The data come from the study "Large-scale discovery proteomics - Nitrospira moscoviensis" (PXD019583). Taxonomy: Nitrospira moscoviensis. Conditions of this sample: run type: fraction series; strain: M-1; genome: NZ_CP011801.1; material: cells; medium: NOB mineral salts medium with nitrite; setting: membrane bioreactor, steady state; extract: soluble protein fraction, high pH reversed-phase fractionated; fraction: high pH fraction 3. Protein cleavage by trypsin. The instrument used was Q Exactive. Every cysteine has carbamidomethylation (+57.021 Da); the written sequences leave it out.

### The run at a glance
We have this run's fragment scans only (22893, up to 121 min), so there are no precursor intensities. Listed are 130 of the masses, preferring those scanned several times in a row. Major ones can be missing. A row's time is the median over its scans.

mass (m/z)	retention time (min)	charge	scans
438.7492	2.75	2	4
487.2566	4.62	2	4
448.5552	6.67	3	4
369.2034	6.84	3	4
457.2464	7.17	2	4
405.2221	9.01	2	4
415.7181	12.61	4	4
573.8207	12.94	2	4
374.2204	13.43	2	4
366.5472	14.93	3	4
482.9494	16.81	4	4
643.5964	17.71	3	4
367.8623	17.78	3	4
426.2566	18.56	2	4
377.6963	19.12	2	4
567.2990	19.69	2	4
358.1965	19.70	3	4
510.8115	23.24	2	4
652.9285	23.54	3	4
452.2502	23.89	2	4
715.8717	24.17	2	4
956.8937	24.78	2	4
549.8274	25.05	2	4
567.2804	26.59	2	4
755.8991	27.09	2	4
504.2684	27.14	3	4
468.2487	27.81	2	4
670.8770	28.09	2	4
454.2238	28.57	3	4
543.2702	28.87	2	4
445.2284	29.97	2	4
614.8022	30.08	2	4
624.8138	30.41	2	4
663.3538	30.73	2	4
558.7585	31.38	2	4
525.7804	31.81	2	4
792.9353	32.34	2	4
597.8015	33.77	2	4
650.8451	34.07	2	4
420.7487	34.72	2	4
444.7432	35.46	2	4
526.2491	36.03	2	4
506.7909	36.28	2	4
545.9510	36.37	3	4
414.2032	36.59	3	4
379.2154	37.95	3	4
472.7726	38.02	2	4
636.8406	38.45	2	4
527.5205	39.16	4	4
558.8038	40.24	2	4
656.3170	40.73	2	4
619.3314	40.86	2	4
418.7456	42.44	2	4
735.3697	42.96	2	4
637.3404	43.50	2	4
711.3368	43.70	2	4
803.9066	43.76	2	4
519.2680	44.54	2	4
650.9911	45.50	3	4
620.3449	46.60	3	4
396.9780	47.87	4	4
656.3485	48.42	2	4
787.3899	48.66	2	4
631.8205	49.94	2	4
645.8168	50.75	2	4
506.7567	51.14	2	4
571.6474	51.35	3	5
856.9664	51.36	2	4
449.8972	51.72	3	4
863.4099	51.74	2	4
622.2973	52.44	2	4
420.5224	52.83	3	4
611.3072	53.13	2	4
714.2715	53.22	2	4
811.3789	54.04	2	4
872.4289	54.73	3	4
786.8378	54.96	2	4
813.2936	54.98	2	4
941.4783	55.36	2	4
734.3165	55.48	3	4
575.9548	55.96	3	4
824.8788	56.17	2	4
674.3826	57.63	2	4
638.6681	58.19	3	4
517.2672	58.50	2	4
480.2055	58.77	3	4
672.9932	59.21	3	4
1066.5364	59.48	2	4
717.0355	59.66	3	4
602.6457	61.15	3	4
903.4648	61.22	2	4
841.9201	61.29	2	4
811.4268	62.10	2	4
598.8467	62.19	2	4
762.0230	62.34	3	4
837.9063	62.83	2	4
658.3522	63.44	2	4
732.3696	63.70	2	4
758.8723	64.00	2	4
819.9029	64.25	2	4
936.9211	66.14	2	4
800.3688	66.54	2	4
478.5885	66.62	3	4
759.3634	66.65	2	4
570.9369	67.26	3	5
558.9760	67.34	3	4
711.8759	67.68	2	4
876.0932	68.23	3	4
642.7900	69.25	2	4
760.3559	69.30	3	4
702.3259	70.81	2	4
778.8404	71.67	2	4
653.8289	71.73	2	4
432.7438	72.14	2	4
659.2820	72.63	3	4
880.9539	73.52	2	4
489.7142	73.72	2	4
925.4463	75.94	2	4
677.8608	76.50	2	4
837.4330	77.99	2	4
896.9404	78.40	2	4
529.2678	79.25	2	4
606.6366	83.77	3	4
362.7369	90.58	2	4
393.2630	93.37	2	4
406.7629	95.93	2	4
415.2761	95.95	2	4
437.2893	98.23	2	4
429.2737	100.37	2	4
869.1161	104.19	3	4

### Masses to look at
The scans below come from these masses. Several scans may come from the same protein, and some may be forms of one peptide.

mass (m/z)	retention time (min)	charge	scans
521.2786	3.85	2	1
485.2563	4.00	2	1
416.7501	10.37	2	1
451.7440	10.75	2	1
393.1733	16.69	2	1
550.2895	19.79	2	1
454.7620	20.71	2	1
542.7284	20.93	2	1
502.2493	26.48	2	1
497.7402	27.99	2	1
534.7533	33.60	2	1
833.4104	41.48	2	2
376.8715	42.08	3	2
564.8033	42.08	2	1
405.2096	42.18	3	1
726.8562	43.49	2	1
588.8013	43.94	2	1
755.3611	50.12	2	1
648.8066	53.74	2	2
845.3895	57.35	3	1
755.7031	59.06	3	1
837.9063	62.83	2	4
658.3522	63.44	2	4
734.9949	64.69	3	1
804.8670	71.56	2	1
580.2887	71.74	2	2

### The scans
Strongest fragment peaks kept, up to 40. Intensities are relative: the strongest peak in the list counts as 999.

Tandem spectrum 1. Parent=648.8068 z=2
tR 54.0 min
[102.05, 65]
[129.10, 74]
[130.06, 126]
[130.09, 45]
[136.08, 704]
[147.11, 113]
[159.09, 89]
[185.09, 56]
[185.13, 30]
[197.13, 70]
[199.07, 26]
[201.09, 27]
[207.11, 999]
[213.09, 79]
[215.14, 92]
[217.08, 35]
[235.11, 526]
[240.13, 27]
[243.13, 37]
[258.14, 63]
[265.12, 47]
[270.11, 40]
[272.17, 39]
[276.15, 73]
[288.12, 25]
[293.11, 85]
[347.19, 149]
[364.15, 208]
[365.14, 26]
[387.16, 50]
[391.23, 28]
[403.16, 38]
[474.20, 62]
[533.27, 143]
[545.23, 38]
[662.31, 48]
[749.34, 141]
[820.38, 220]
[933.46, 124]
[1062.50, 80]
Fragment ions: 147.11 y(1) +K | 276.15 y(2) +E | 347.19 y(3) +A | 533.27 y(4) +W | 662.31 y(5) +E | 749.34 y(6) +S | 820.38 y(7) +A | 933.46 y(8) +I | 1062.50 y(9) +E | 235.11 b(2) +AY | 364.15 b(3) +E | 129.10 y(1)-H2O | 130.09 y(1)-NH3 | 258.14 y(2)-H2O | 207.11 a(2) | 185.13 int. IA | 199.07 int. SE-H2O | 201.09 int. AE | 215.14 int. EI-CO | 217.08 int. SE | 243.13 int. EI | 265.12 int. YE-CO | 270.11 int. ASE-H2O | 288.12 int. ASE | 293.11 int. YE | 387.16 int. EWA | 403.16 int. SEW | 474.20 int. ASEW | 102.05 immonium E | 136.08 immonium Y | 159.09 immonium W
Assignment: AYEIASEWAEK
Match confidence: 99%
Source protein: Pyruvate:ferredoxin oxidoreductase gamma subunit (porC, A0A0K2G9G6)

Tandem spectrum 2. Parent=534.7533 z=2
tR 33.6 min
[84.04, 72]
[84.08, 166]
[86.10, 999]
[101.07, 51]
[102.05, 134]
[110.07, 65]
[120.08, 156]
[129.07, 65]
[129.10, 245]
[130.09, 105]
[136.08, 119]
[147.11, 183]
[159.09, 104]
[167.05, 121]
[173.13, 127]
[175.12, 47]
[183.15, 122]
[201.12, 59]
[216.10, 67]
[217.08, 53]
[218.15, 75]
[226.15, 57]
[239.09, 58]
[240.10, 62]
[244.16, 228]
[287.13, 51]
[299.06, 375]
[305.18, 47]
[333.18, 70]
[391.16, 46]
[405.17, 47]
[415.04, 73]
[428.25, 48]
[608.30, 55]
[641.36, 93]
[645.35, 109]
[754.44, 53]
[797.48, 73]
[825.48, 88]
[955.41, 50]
Fragment ions: 147.11 y(1) +K | 218.15 y(2) +A | 333.18 y(3) +D | 608.30 y(5) +FQ | 955.41 y(8) +SEM | 201.12 b(2) +IS | 129.10 y(1)-H2O | 130.09 y(1)-NH3 | 173.13 a(2) | 391.16 int. FQD | 84.04 immonium E-H2O | 84.08 immonium K-NH3 | 86.10 immonium L/I | 101.07 immonium Q | 102.05 immonium E | 120.08 immonium F
Assignment: ISEMFQDAK
Match confidence: 99%
Source protein: Peroxiredoxin (NITMOv2_4512, A0A0K2GIX0)

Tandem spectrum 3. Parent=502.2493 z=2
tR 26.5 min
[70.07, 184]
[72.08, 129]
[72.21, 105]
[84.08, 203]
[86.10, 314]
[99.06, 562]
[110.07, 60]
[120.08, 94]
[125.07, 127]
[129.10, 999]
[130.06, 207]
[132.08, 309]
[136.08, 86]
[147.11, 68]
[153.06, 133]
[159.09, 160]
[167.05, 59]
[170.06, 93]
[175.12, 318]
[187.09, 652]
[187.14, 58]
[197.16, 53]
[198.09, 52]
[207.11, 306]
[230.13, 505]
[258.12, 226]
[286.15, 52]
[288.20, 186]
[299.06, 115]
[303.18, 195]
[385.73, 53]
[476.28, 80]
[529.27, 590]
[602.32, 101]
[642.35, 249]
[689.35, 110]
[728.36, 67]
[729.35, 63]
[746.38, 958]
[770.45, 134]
Fragment ions: 175.12 y(1) +R | 288.20 y(2) +I | 602.32 y(5) +GQE | 689.35 y(6) +S | 746.38 y(7) +G | 258.12 b(2) +AW | 728.36 y(7)-H2O | 729.35 y(7)-NH3 | 230.13 a(2) | 86.10 immonium L/I | 159.09 immonium W
Assignment: AWGSGQEIR
Match confidence: 99%
Source protein: Uncharacterized protein (NITMOv2_0210, A0A0K2G711)
Further peaks fit a co-eluting peptide: SFKLPEQR, charge 2, m/z 502.78; its peaks: 303.18 y(2) | 476.28 b(4) | 529.27 y(4) | 642.35 y(5) | 770.45 y(6)

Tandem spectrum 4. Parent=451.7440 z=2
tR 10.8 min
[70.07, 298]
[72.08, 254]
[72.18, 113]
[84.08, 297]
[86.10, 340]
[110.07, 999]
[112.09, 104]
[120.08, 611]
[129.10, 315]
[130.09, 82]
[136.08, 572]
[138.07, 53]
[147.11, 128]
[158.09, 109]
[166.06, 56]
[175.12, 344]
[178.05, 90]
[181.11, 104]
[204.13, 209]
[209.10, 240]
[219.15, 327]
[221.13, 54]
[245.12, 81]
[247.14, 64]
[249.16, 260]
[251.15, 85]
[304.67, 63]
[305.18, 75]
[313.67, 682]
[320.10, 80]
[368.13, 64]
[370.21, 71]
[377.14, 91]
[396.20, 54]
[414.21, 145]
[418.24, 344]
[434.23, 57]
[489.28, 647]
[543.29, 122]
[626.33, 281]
Fragment ions: 175.12 y(1) +R | 418.24 y(4) +GVS | 489.28 y(5) +A | 626.33 y(6) +H | 313.67 y(6) 2+ | 370.21 y(7) 2+ +L | 414.21 b(3) +YLH | 158.09 y(1)-NH3 | 245.12 y(2)-NH3 | 304.67 y(6)-H2O 2+ | 396.20 b(3)-H2O | 249.16 a(2) | 181.11 int. HA-CO | 209.10 int. HA | 251.15 int. LH | 72.08 immonium V | 86.10 immonium L/I | 110.07 immonium H | 112.09 immonium R-NH3 | 136.08 immonium Y
Assignment: YLHAGVSR
Match confidence: 99%
Source protein: 1-(5-phosphoribosyl)-5-[(5-phosphoribosylamino)methylideneamino] imidazole-4-carboxamide isomerase (hisA, A0A0K2G9K1)

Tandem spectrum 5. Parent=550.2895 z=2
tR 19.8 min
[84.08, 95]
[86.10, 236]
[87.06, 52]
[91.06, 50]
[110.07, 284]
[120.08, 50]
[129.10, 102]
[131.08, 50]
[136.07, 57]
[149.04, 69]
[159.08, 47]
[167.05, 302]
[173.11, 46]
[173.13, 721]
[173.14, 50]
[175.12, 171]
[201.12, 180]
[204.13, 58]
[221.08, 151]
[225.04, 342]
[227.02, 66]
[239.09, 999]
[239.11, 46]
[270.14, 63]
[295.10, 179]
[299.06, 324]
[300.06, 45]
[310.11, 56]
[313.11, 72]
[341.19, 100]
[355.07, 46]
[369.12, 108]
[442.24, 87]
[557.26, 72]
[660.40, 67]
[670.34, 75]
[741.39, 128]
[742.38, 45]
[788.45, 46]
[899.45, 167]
Fragment ions: 204.13 y(2) +GK | 341.19 y(3) +H | 442.24 y(4) +T | 557.26 y(5) +D | 670.34 y(6) +L | 741.39 y(7) +A | 899.45 y(9) +SA | 201.12 b(2) +SL | 129.10 y(1)-H2O | 270.14 b(3)-H2O | 173.13 a(2) | 84.08 immonium K-NH3 | 86.10 immonium L/I | 110.07 immonium H
Assignment: SLSAALDTHGK
Match confidence: 99%
Source protein: General secretion pathway protein F (gspF, A0A0K2GC48)

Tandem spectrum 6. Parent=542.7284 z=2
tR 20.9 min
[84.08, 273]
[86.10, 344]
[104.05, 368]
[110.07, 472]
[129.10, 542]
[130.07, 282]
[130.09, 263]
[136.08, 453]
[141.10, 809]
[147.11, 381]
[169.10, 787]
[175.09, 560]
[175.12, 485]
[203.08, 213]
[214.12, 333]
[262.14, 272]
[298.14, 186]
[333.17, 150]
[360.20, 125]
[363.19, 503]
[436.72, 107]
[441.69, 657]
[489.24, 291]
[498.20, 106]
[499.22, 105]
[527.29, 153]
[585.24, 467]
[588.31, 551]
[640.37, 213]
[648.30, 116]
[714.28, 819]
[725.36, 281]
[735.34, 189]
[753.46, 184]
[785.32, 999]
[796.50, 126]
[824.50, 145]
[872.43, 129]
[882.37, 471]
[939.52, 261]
Fragment ions: 175.12 y(1) +R | 585.24 y(4) +SYC | 714.28 y(5) +E | 785.32 y(6) +A | 882.37 y(7) +P | 441.69 y(7) 2+ | 203.08 b(2) +MA | 175.09 a(2) | 298.14 int. PAE | 104.05 immonium M | 136.08 immonium Y
Assignment: MAPAESYCR
Match confidence: 99%
Source protein: Pyruvate:ferredoxin oxidoreductase gamma subunit (porC, A0A0K2G9G6)
Further peaks fit a co-eluting peptide: LRQELLADK, charge 2, m/z 543.32; its peaks: 147.11 y(1) | 262.14 y(2) | 333.17 y(3) | 527.29 b(4) | 640.37 b(5) | 753.46 b(6) | 824.50 b(7) | 939.52 b(8)

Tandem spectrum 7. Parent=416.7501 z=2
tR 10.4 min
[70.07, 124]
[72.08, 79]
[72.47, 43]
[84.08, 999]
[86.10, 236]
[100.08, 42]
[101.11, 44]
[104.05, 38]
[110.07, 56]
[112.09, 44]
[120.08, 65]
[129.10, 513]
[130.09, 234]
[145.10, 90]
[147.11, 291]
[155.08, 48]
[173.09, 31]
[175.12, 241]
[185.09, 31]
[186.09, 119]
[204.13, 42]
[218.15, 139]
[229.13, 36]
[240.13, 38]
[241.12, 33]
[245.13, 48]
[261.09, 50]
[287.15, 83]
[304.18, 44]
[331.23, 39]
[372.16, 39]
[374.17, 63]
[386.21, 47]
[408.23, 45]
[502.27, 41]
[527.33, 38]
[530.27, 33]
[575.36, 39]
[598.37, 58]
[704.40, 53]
Fragment ions: 147.11 y(1) +K | 218.15 y(2) +A | 331.23 y(3) +L | 575.36 y(5) +ML | 704.40 y(6) +E | 502.27 b(4) | 129.10 y(1)-H2O | 130.09 y(1)-NH3 | 240.13 b(2)-H2O | 241.12 b(2)-NH3 | 372.16 b(3)-NH3 | 101.11 a(1) | 408.23 prec-NH3 2+ | 374.17 int. EML | 84.08 immonium K-NH3 | 86.10 immonium L/I | 104.05 immonium M
Assignment: KEMLLAK
Match confidence: 99%
Source protein: Pyruvate:ferredoxin oxidoreductase gamma subunit (porC, A0A0K2G9G6)

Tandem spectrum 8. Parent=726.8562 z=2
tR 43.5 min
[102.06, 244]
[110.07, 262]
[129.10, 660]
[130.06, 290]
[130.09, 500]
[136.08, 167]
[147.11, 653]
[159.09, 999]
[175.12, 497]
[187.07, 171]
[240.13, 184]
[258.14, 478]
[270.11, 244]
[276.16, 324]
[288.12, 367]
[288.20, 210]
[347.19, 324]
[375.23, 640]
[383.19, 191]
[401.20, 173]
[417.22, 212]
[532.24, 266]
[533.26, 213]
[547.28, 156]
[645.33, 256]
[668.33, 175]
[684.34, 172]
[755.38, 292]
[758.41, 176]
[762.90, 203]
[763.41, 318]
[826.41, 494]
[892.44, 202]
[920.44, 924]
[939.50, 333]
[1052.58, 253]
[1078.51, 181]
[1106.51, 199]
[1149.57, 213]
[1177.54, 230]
Compared with scan 1, the neutral mass is about 156.10 Da heavier. The peaks in common include scan 1's y(1), y(2), y(3) and y(4).
Fragment ions: 147.11 y(1) +K | 276.16 y(2) +E | 347.19 y(3) +A | 533.26 y(4) +W | 920.44 b(8) | 1106.51 b(9) +W | 1177.54 b(10) +A | 129.10 y(1)-H2O | 130.09 y(1)-NH3 | 258.14 y(2)-H2O | 270.11 int. ASE-H2O | 288.12 int. ASE | 401.20 int. EIAS | 102.06 immonium E | 136.08 immonium Y | 159.09 immonium W
Assignment: RAYEIASEWAEK
Match confidence: 90%
Source protein: Pyruvate:ferredoxin oxidoreductase gamma subunit (porC, A0A0K2G9G6)

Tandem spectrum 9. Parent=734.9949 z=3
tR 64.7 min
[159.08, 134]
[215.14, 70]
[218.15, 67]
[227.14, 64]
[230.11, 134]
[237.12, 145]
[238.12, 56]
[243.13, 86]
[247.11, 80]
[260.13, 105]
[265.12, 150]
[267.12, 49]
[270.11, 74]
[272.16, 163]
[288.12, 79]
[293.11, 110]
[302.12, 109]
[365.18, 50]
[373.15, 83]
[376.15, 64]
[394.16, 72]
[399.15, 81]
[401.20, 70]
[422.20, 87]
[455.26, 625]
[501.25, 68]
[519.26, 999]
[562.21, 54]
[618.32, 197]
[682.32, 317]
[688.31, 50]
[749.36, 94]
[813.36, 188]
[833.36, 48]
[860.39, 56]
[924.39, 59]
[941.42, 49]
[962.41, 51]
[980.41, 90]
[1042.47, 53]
Fragment ions: no assignments
Assignment: not identified

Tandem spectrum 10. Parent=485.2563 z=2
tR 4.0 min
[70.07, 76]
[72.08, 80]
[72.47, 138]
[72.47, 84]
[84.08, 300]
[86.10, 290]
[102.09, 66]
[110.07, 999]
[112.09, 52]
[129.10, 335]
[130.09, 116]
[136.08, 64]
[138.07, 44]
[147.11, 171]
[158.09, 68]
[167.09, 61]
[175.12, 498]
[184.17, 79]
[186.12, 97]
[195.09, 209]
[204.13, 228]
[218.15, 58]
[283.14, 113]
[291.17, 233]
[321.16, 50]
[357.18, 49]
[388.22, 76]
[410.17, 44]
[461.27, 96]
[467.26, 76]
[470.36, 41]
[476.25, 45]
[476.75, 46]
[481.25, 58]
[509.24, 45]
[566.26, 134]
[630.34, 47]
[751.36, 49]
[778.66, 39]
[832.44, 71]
Fragment ions: 147.11 y(1) +K | 204.13 y(2) +G | 291.17 y(3) +S | 461.27 y(5) +GL | 388.22 y(9) 2+ | 832.44 y(10) +G | 195.09 b(2) +HG | 410.17 b(5) +GSA | 509.24 b(6) +V | 566.26 b(7) +G | 129.10 y(1)-H2O | 130.09 y(1)-NH3 | 186.12 y(2)-H2O | 167.09 a(2) | 481.25 a(6) | 476.25 prec-H2O 2+ | 476.75 prec-NH3 2+ | 72.08 immonium V | 84.08 immonium K-NH3 | 86.10 immonium L/I | 110.07 immonium H
Assignment: HGGSAVGLSGK
Match confidence: 99%
Source protein: Acetylglutamate kinase (argB, A0A0K2G6U8)

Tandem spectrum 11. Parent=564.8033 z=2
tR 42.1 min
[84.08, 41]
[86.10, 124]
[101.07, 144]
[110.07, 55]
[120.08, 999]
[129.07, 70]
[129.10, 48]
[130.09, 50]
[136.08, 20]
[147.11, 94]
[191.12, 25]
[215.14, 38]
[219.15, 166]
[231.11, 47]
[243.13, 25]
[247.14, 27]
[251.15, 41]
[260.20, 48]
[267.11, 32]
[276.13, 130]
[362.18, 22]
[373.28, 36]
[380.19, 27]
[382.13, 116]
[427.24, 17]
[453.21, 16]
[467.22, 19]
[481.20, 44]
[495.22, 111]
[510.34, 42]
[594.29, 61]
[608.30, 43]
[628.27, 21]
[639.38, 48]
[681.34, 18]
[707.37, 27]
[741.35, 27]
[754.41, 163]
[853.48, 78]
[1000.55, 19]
Fragment ions: 147.11 y(1) +K | 260.20 y(2) +L | 373.28 y(3) +L | 510.34 y(4) +H | 639.38 y(5) +E | 754.41 y(6) +D | 853.48 y(7) +V | 427.24 y(7) 2+ | 1000.55 y(8) +F | 129.07 b(2) +GA | 276.13 b(3) +F | 129.10 y(1)-H2O | 130.09 y(1)-NH3 | 101.07 a(2) | 219.15 int. FV-CO | 247.14 int. FV | 251.15 int. HL | 267.11 int. EH | 380.19 int. EHL | 382.13 int. DEH | 481.20 int. VDEH | 495.22 int. DEHL | 84.08 immonium K-NH3 | 86.10 immonium L/I | 110.07 immonium H | 120.08 immonium F
Assignment: GAFVDEHLLK
Match confidence: 99%
Source protein: Small ribosomal subunit protein uS19 (rpsS, A0A0K2G9L0)

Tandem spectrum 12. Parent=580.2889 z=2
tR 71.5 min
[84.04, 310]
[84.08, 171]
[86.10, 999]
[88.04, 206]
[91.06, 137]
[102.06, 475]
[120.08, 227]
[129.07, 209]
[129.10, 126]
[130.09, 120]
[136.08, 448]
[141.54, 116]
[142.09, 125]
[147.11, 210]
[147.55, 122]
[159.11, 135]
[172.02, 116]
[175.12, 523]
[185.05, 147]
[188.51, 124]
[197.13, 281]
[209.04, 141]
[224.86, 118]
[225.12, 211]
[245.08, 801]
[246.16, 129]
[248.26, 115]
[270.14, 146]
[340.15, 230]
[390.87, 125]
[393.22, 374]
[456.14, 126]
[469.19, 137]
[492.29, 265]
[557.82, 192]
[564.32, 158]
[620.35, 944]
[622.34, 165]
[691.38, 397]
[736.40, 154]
Fragment ions: 175.12 y(1) +R | 246.16 y(2) +A | 393.22 y(3) +F | 620.35 y(6) +GAV | 691.38 y(7) +A | 225.12 b(2) +[Gln->pyro-Glu]-QI | 340.15 b(3) +D | 469.19 b(4) +E | 84.04 a(1) | 197.13 a(2) | 129.07 int. AG | 245.08 int. DE | 86.10 immonium L/I | 88.04 immonium D | 102.06 immonium E | 120.08 immonium F
Assignment: [Gln->pyro-Glu]-QIDEAGAVFAR
Match confidence: 99%
Source protein: L-allo-threonine aldolase (ltaA, A0A0K2GAZ3)

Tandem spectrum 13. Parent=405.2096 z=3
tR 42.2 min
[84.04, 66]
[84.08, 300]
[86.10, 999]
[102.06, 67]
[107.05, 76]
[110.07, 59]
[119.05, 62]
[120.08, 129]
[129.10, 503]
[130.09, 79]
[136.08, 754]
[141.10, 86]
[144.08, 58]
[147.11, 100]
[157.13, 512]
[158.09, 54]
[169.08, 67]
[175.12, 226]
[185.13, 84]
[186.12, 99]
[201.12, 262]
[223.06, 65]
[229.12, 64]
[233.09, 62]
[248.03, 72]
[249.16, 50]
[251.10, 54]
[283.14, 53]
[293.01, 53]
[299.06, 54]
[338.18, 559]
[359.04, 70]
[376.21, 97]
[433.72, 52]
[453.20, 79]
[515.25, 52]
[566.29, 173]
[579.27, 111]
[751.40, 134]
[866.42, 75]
Fragment ions: 175.12 y(1) +R | 338.18 y(2) +Y | 453.20 y(3) +D | 566.29 y(4) +L | 751.40 y(6) +GK | 376.21 y(6) 2+ | 866.42 y(7) +D | 433.72 y(7) 2+ | 515.25 y(8) 2+ +Y | 185.13 b(2) +AL | 158.09 y(1)-NH3 | 157.13 a(2) | 186.12 int. GK | 201.12 int. LD-CO | 229.12 int. LD | 84.08 immonium K-NH3 | 86.10 immonium L/I | 136.08 immonium Y
Assignment: ALYDGKLDYR
Match confidence: 99%
Source protein: 1-(5-phosphoribosyl)-5-[(5-phosphoribosylamino)methylideneamino] imidazole-4-carboxamide isomerase (hisA, A0A0K2G9K1)

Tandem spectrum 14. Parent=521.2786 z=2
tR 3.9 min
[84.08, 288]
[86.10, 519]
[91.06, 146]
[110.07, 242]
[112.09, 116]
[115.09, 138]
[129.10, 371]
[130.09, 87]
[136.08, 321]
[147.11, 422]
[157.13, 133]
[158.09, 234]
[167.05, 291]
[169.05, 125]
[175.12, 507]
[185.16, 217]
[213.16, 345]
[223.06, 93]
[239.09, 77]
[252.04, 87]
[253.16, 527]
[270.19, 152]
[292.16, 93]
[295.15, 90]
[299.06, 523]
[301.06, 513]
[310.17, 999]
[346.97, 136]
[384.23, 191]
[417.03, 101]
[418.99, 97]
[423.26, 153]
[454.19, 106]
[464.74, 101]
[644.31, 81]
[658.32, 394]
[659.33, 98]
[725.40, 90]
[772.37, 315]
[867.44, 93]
Fragment ions: 175.12 y(1) +R | 658.32 y(8) | 772.37 y(9) +N | 464.74 y(10) 2+ +R | 270.19 b(2) +LR | 384.23 b(3) +N | 867.44 b(10) | 158.09 y(1)-NH3 | 253.16 b(2)-NH3 | 86.10 immonium L/I | 112.09 immonium R-NH3
Assignment: LRNPSGGAGGR
Match confidence: 90%
Source protein: Uncharacterized protein (NITMOv2_0210, A0A0K2G711)

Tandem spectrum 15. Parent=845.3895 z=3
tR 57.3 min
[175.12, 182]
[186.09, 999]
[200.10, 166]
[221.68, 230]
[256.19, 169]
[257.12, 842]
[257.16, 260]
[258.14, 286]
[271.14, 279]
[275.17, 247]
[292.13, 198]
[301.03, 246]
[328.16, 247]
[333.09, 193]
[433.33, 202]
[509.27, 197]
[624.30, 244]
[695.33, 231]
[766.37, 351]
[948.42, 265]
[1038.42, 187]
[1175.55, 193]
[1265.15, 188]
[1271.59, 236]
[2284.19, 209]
Fragment ions: 275.17 y(2) +QK | 509.27 y(4) +AY | 624.30 y(5) +D | 695.33 y(6) +A | 766.37 y(7) +A | 1271.59 y(11) | 186.09 b(2) +GQ | 257.12 b(3) +A | 328.16 b(4) +A | 257.16 y(2)-H2O | 258.14 y(2)-NH3 | 200.10 int. QA | 271.14 int. QAA | 292.13 int. YQ | 333.09 int. CGD
Assignment: GQAAQLAYCGDKNYDIAADAYQK
Match confidence: 90%
Source protein: Uncharacterized protein (NITMOv2_0210, A0A0K2G711)

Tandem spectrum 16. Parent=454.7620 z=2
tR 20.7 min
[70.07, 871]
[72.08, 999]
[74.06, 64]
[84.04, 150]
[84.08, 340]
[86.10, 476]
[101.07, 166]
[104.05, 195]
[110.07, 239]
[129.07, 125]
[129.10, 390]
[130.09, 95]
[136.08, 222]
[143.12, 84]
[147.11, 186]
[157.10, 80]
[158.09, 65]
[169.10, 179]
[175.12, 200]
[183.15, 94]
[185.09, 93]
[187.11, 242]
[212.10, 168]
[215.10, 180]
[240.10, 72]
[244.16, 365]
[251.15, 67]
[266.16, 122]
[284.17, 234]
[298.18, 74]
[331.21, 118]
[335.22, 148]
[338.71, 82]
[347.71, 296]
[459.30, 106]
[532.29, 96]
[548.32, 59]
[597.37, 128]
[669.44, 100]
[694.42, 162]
Fragment ions: 147.11 y(1) +K | 284.17 y(2) +H | 597.37 y(5) +SLL | 694.42 y(6) +P | 347.71 y(6) 2+ | 215.10 b(2) +VD | 129.10 y(1)-H2O | 130.09 y(1)-NH3 | 266.16 y(2)-H2O | 338.71 y(6)-H2O 2+ | 187.11 a(2) | 157.10 int. PS-CO | 185.09 int. PS | 251.15 int. LH | 298.18 int. PSL | 548.32 int. PSLLH | 70.07 immonium P | 72.08 immonium V | 84.08 immonium K-NH3 | 86.10 immonium L/I | 110.07 immonium H
Assignment: VDPSLLHK
Match confidence: 98%
Source protein: Acetylglutamate kinase (argB, A0A0K2G6U8)

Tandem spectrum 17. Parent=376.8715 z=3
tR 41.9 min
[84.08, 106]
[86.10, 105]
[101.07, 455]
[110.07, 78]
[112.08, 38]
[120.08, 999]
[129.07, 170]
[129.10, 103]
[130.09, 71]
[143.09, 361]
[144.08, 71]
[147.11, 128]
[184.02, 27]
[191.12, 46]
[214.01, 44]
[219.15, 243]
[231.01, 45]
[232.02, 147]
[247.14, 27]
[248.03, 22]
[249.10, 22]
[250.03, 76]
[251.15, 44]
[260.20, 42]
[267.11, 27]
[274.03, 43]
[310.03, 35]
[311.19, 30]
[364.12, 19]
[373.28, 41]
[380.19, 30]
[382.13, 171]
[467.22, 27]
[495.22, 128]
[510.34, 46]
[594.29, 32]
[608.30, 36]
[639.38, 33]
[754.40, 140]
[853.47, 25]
Same neutral mass as scan 11, at another charge and at about the same time. Shared peaks include that scan's b(2), y(1), y(2), y(3), y(4), y(5), y(6) and y(7).
Fragment ions: 147.11 y(1) +K | 260.20 y(2) +L | 373.28 y(3) +L | 510.34 y(4) +H | 639.38 y(5) +E | 754.40 y(6) +D | 853.47 y(7) +V | 129.07 b(2) +GA | 129.10 y(1)-H2O | 130.09 y(1)-NH3 | 311.19 y(5)-H2O 2+ | 101.07 a(2) | 219.15 int. FV-CO | 247.14 int. FV | 249.10 int. EH-H2O | 251.15 int. HL | 267.11 int. EH | 364.12 int. DEH-H2O | 380.19 int. EHL | 382.13 int. DEH | 495.22 int. DEHL | 84.08 immonium K-NH3 | 86.10 immonium L/I | 110.07 immonium H | 120.08 immonium F
Assignment: GAFVDEHLLK
Match confidence: 99%
Source protein: Small ribosomal subunit protein uS19 (rpsS, A0A0K2G9L0)

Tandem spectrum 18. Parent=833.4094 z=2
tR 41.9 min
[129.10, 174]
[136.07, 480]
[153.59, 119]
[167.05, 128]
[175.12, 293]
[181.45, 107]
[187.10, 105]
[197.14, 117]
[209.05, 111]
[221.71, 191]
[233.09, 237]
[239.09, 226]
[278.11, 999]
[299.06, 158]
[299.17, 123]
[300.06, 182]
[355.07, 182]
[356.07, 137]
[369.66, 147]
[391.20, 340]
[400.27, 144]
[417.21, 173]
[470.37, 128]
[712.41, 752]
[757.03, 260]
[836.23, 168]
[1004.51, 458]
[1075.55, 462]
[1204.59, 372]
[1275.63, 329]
Fragment ions: 175.12 y(1) +R | 400.27 y(3) +PK | 712.41 y(6) +PTN | 1004.51 y(8) +YE | 1075.55 y(9) +A | 1204.59 y(10) +E | 1275.63 y(11) +A | 278.11 b(2) +YN | 391.20 b(3) +L | 299.17 int. NLA | 136.07 immonium Y
Assignment: YNLAEAYEPTNPKR
Match confidence: 99%
Source protein: Uncharacterized protein (NITMOv2_0210, A0A0K2G711)

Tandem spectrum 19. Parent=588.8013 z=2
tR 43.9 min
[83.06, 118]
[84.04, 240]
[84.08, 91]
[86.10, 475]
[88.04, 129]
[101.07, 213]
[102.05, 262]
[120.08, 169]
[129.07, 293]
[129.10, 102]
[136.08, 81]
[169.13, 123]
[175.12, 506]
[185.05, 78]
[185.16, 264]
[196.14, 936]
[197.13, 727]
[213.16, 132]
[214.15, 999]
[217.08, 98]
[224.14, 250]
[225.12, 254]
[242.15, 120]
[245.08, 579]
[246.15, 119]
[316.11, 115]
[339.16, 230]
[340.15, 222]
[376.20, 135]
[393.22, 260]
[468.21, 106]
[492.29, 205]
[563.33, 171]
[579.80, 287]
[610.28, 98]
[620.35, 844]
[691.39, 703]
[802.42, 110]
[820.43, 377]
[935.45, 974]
Relative to scan 12, the neutral mass is about 17.02 Da heavier. Recurring here: that scan's y(1), y(2), y(3), y(6) and y(7). Shifted by that mass: scan 12's b(2) to 242.15.
Fragment ions: 175.12 y(1) +R | 246.15 y(2) +A | 393.22 y(3) +F | 492.29 y(4) +V | 563.33 y(5) +A | 620.35 y(6) +G | 691.39 y(7) +A | 820.43 y(8) +E | 935.45 y(9) +D | 242.15 b(2) +QI | 376.20 y(3)-NH3 | 802.42 y(8)-H2O | 224.14 b(2)-H2O | 225.12 b(2)-NH3 | 339.16 b(3)-H2O | 340.15 b(3)-NH3 | 468.21 b(4)-H2O | 101.07 a(1) | 214.15 a(2) | 579.80 prec-H2O 2+ | 129.07 int. AG | 217.08 int. DE-CO | 245.08 int. DE | 316.11 int. DEA | 84.04 immonium E-H2O | 86.10 immonium L/I | 88.04 immonium D | 102.05 immonium E | 120.08 immonium F
Assignment: QIDEAGAVFAR
Match confidence: 99%
Source protein: L-allo-threonine aldolase (ltaA, A0A0K2GAZ3)

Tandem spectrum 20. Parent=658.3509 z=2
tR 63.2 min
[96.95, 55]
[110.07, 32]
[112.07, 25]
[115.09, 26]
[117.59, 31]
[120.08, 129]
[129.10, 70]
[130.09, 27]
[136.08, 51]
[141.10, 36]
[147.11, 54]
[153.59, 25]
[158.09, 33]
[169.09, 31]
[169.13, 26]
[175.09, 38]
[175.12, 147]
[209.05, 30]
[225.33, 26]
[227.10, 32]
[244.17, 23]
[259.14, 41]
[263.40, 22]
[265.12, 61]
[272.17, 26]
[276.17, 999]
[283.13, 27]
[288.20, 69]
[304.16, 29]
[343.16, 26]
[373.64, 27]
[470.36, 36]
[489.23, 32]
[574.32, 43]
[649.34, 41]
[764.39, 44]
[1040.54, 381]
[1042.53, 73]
Fragment ions: no assignments
Assignment: unassigned

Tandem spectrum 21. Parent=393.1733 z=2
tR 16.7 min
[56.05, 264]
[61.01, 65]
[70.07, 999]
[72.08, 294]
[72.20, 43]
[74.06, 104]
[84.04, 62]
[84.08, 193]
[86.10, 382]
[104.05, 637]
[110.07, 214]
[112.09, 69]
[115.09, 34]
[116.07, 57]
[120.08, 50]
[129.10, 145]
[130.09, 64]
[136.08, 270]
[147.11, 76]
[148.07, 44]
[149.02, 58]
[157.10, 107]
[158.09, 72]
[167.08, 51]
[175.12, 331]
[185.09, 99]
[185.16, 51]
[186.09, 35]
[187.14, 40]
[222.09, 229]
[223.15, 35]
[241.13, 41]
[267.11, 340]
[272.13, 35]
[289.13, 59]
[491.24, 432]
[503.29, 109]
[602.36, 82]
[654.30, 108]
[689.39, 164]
Fragment ions: 175.12 y(1) +R | 491.24 y(5) | 654.30 y(6) +Y | 158.09 y(1)-NH3 | 289.13 y(2)-NH3 | 267.11 a(2) | 186.09 int. GGA | 104.05 immonium M | 112.09 immonium R-NH3 | 136.08 immonium Y
Assignment: MYGGAMR
Match confidence: 95%
Source protein: L-allo-threonine aldolase (ltaA, A0A0K2GAZ3)

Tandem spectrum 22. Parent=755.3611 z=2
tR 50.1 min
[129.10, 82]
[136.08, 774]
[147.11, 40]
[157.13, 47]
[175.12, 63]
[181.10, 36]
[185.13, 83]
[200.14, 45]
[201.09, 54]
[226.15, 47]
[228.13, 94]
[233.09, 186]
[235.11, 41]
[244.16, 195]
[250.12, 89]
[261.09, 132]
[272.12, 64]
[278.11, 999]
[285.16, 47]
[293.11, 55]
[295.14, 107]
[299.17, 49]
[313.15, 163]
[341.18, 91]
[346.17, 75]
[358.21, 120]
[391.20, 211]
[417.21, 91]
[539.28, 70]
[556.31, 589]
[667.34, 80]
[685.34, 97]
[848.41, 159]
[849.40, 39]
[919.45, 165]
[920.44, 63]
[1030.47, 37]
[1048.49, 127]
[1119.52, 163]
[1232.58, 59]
Against scan 18, the neutral mass is about 156.10 Da lighter. Recurring here: that scan's b(2) and b(3). Shifted by that mass: scan 18's y(3) to 244.16 (y(2) here), y(6) to 556.31 (y(5) here), y(8) to 848.41 (y(7) here), y(9) to 919.45 (y(8) here), y(10) to 1048.49 (y(9) here).
Fragment ions: 147.11 y(1) +K | 244.16 y(2) +P | 358.21 y(3) +N | 556.31 y(5) +PT | 685.34 y(6) +E | 848.41 y(7) +Y | 919.45 y(8) +A | 1048.49 y(9) +E | 1119.52 y(10) +A | 278.11 b(2) +YN | 391.20 b(3) +L | 129.10 y(1)-H2O | 226.15 y(2)-H2O | 341.18 y(3)-NH3 | 539.28 y(5)-NH3 | 667.34 y(6)-H2O | 1030.47 y(9)-H2O | 261.09 b(2)-NH3 | 250.12 a(2) | 157.13 int. LA-CO | 185.13 int. LA | 200.14 int. NL-CO | 201.09 int. AE | 228.13 int. NL | 235.11 int. AY | 272.12 int. AEA | 293.11 int. YE | 295.14 int. PTN-H2O | 299.17 int. NLA | 313.15 int. PTN | 136.08 immonium Y
Assignment: YNLAEAYEPTNPK
Match confidence: 99%
Source protein: Uncharacterized protein (NITMOv2_0210, A0A0K2G711)

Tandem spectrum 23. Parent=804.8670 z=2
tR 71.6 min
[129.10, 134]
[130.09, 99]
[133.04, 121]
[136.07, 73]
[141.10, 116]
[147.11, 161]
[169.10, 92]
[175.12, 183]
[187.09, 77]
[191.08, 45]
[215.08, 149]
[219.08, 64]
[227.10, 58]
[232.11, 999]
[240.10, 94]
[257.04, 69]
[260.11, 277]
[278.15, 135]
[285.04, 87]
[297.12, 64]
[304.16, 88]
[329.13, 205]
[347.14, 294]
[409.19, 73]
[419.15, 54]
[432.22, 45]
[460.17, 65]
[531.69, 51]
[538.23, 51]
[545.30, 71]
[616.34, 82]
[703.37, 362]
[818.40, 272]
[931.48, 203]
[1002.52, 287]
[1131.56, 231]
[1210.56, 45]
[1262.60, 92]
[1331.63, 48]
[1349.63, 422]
Fragment ions: 175.12 y(1) +R | 304.16 y(2) +E | 545.30 y(4) +LQ | 616.34 y(5) +A | 703.37 y(6) +S | 818.40 y(7) +D | 931.48 y(8) +L | 1002.52 y(9) +A | 1131.56 y(10) +E | 1262.60 y(11) +M | 1349.63 y(12) +S | 260.11 b(2) +CV | 347.14 b(3) +S | 1331.63 y(12)-H2O | 329.13 b(3)-H2O | 460.17 b(4)-H2O | 133.04 a(1) | 232.11 a(2) | 191.08 int. SM-CO | 219.08 int. SM
Assignment: CVSMEALDSALQER
Match confidence: 99%
Source protein: Pyruvate:ferredoxin oxidoreductase gamma subunit (porC, A0A0K2G9G6)

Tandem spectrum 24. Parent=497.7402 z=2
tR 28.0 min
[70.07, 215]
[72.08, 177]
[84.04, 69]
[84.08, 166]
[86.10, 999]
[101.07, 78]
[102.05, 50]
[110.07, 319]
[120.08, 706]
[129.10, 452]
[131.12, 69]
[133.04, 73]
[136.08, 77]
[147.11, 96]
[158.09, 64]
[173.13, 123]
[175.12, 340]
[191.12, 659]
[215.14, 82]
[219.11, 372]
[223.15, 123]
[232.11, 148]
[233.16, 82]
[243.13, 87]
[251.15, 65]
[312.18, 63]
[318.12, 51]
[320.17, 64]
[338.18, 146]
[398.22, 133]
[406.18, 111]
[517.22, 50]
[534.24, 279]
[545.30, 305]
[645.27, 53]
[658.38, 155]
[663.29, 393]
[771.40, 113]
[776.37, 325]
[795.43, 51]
Fragment ions: 175.12 y(1) +R | 406.18 y(3) +AC | 534.24 y(4) +Q | 663.29 y(5) +E | 776.37 y(6) +L | 219.11 b(2) +AF | 158.09 y(1)-NH3 | 318.12 y(2)-NH3 | 517.22 y(4)-NH3 | 645.27 y(5)-H2O | 191.12 a(2) | 215.14 int. LE-CO | 243.13 int. LE | 84.04 immonium E-H2O | 86.10 immonium L/I | 101.07 immonium Q | 102.05 immonium E | 120.08 immonium F | 133.04 immonium C(cam)
Assignment: AFLEQACR
Match confidence: 99%
Source protein: 1-(5-phosphoribosyl)-5-[(5-phosphoribosylamino)methylideneamino] imidazole-4-carboxamide isomerase (hisA, A0A0K2G9K1)

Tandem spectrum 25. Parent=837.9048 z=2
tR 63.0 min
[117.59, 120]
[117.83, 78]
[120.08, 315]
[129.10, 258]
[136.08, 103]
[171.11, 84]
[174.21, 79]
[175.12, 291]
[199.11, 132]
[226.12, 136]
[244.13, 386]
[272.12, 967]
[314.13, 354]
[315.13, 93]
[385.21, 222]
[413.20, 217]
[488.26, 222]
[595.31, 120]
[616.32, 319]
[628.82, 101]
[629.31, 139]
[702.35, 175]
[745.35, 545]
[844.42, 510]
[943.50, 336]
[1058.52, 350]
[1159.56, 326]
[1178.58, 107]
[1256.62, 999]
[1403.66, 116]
Fragment ions: 175.12 y(1) +R | 488.26 y(5) | 616.32 y(6) +Q | 745.35 y(7) +E | 844.42 y(8) +V | 943.50 y(9) +V | 1058.52 y(10) +D | 1159.56 y(11) +T | 1256.62 y(12) +P | 628.82 y(12) 2+ | 1403.66 y(13) +F | 702.35 y(13) 2+ | 272.12 b(3) +DGV | 244.13 a(3) | 171.11 int. PT-CO | 199.11 int. PT | 314.13 int. PTD | 315.13 int. EQG | 413.20 int. PTDV | 120.08 immonium F
Assignment: DGVFPTDVVEQGQGAR
Match confidence: 99%
Source protein: General secretion pathway protein F (gspF, A0A0K2GC48)

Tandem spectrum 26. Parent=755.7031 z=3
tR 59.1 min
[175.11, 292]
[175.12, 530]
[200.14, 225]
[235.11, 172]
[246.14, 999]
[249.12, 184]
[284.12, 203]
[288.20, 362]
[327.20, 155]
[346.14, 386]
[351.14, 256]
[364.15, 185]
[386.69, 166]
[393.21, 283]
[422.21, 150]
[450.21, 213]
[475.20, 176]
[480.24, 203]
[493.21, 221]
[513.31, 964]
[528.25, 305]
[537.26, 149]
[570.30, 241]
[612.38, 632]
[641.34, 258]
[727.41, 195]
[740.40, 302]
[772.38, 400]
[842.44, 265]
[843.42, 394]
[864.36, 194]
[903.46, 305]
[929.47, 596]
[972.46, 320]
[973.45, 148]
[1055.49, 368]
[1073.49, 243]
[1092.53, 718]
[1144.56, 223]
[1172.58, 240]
Fragment ions: 175.12 y(1) +R | 513.31 y(5) | 612.38 y(6) +V | 727.41 y(7) +D | 842.44 y(8) +D | 929.47 y(9) +S | 1092.53 y(10) +Y | 570.30 b(5) | 772.38 b(7) +MA | 386.69 b(7) 2+ | 843.42 b(8) +A | 422.21 b(8) 2+ | 972.46 b(9) +E | 1073.49 b(10) +T | 537.26 b(10) 2+ | 1172.58 b(11) +V | 1055.49 b(10)-H2O | 528.25 b(10)-H2O 2+
Assignment: LRQGDMAAETVYSDDVPAVAR selected as M+1
Match confidence: 99%
Source protein: 1-(5-phosphoribosyl)-5-[(5-phosphoribosylamino)methylideneamino] imidazole-4-carboxamide isomerase (hisA, A0A0K2G9K1)

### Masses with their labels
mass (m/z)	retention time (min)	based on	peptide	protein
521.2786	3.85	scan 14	LRNPSGGAGGR	Uncharacterized protein (A0A0K2G711)
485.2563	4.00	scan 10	HGGSAVGLSGK	argB
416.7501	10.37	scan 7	KEMLLAK	porC
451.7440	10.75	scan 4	YLHAGVSR	hisA
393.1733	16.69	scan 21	MYGGAMR	ltaA
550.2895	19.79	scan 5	SLSAALDTHGK	gspF
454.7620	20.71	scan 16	VDPSLLHK	argB
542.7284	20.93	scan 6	MAPAESYCR	porC
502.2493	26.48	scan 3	AWGSGQEIR	Uncharacterized protein (A0A0K2G711)
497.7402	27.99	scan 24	AFLEQACR	hisA
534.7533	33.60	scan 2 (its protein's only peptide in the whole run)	ISEMFQDAK	Peroxiredoxin (A0A0K2GIX0) (rests on one peptide)
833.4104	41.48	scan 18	YNLAEAYEPTNPKR	Uncharacterized protein (A0A0K2G711)
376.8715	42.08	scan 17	GAFVDEHLLK	rpsS
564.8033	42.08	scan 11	GAFVDEHLLK	rpsS
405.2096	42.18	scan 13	ALYDGKLDYR	hisA
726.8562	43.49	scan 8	RAYEIASEWAEK	porC
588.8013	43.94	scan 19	QIDEAGAVFAR	ltaA
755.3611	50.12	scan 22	YNLAEAYEPTNPK	Uncharacterized protein (A0A0K2G711)
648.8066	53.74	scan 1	AYEIASEWAEK	porC
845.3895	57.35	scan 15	GQAAQLAYCGDKNYDIAADAYQK	Uncharacterized protein (A0A0K2G711)
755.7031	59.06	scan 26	LRQGDMAAETVYSDDVPAVAR selected as M+1	hisA
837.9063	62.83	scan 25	DGVFPTDVVEQGQGAR	gspF
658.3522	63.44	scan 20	unassigned	-
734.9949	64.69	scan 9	unassigned	-
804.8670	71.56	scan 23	CVSMEALDSALQER	porC
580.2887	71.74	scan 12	[Gln->pyro-Glu]-QIDEAGAVFAR	ltaA

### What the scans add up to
- Scans 1, 6, 7, 8 and 23: 5 peptides of Pyruvate:ferredoxin oxidoreductase gamma subunit (porC, A0A0K2G9G6). These scans cover residues 48-56, 159-172, 197-203 and 210-221 of its 235 residues.
- Scans 3, 14, 15, 18 and 22: 5 peptides of Uncharacterized protein (NITMOv2_0210, A0A0K2G711). These scans cover residues 67-75, 195-205, 227-249 and 334-347 of its 381 residues.
- Scans 4, 13, 24 and 26: 4 peptides of 1-(5-phosphoribosyl)-5-[(5-phosphoribosylamino)methylideneamino] imidazole-4-carboxamide isomerase (hisA, A0A0K2G9K1). These scans cover residues 17-37, 92-99, 111-118 and 223-232 of its 240 residues.
- Scans 5 and 25: 2 peptides of General secretion pathway protein F (gspF, A0A0K2GC48). These scans cover residues 35-50 and 122-132 of its 410 residues.
- Scans 10 and 16: 2 peptides of Acetylglutamate kinase (argB, A0A0K2G6U8). These scans cover residues 115-125 and 166-173 of its 298 residues.
- Scans 12, 19 and 21: 2 peptides of L-allo-threonine aldolase (ltaA, A0A0K2GAZ3). These scans cover residues 226-232 and 329-339 of its 343 residues.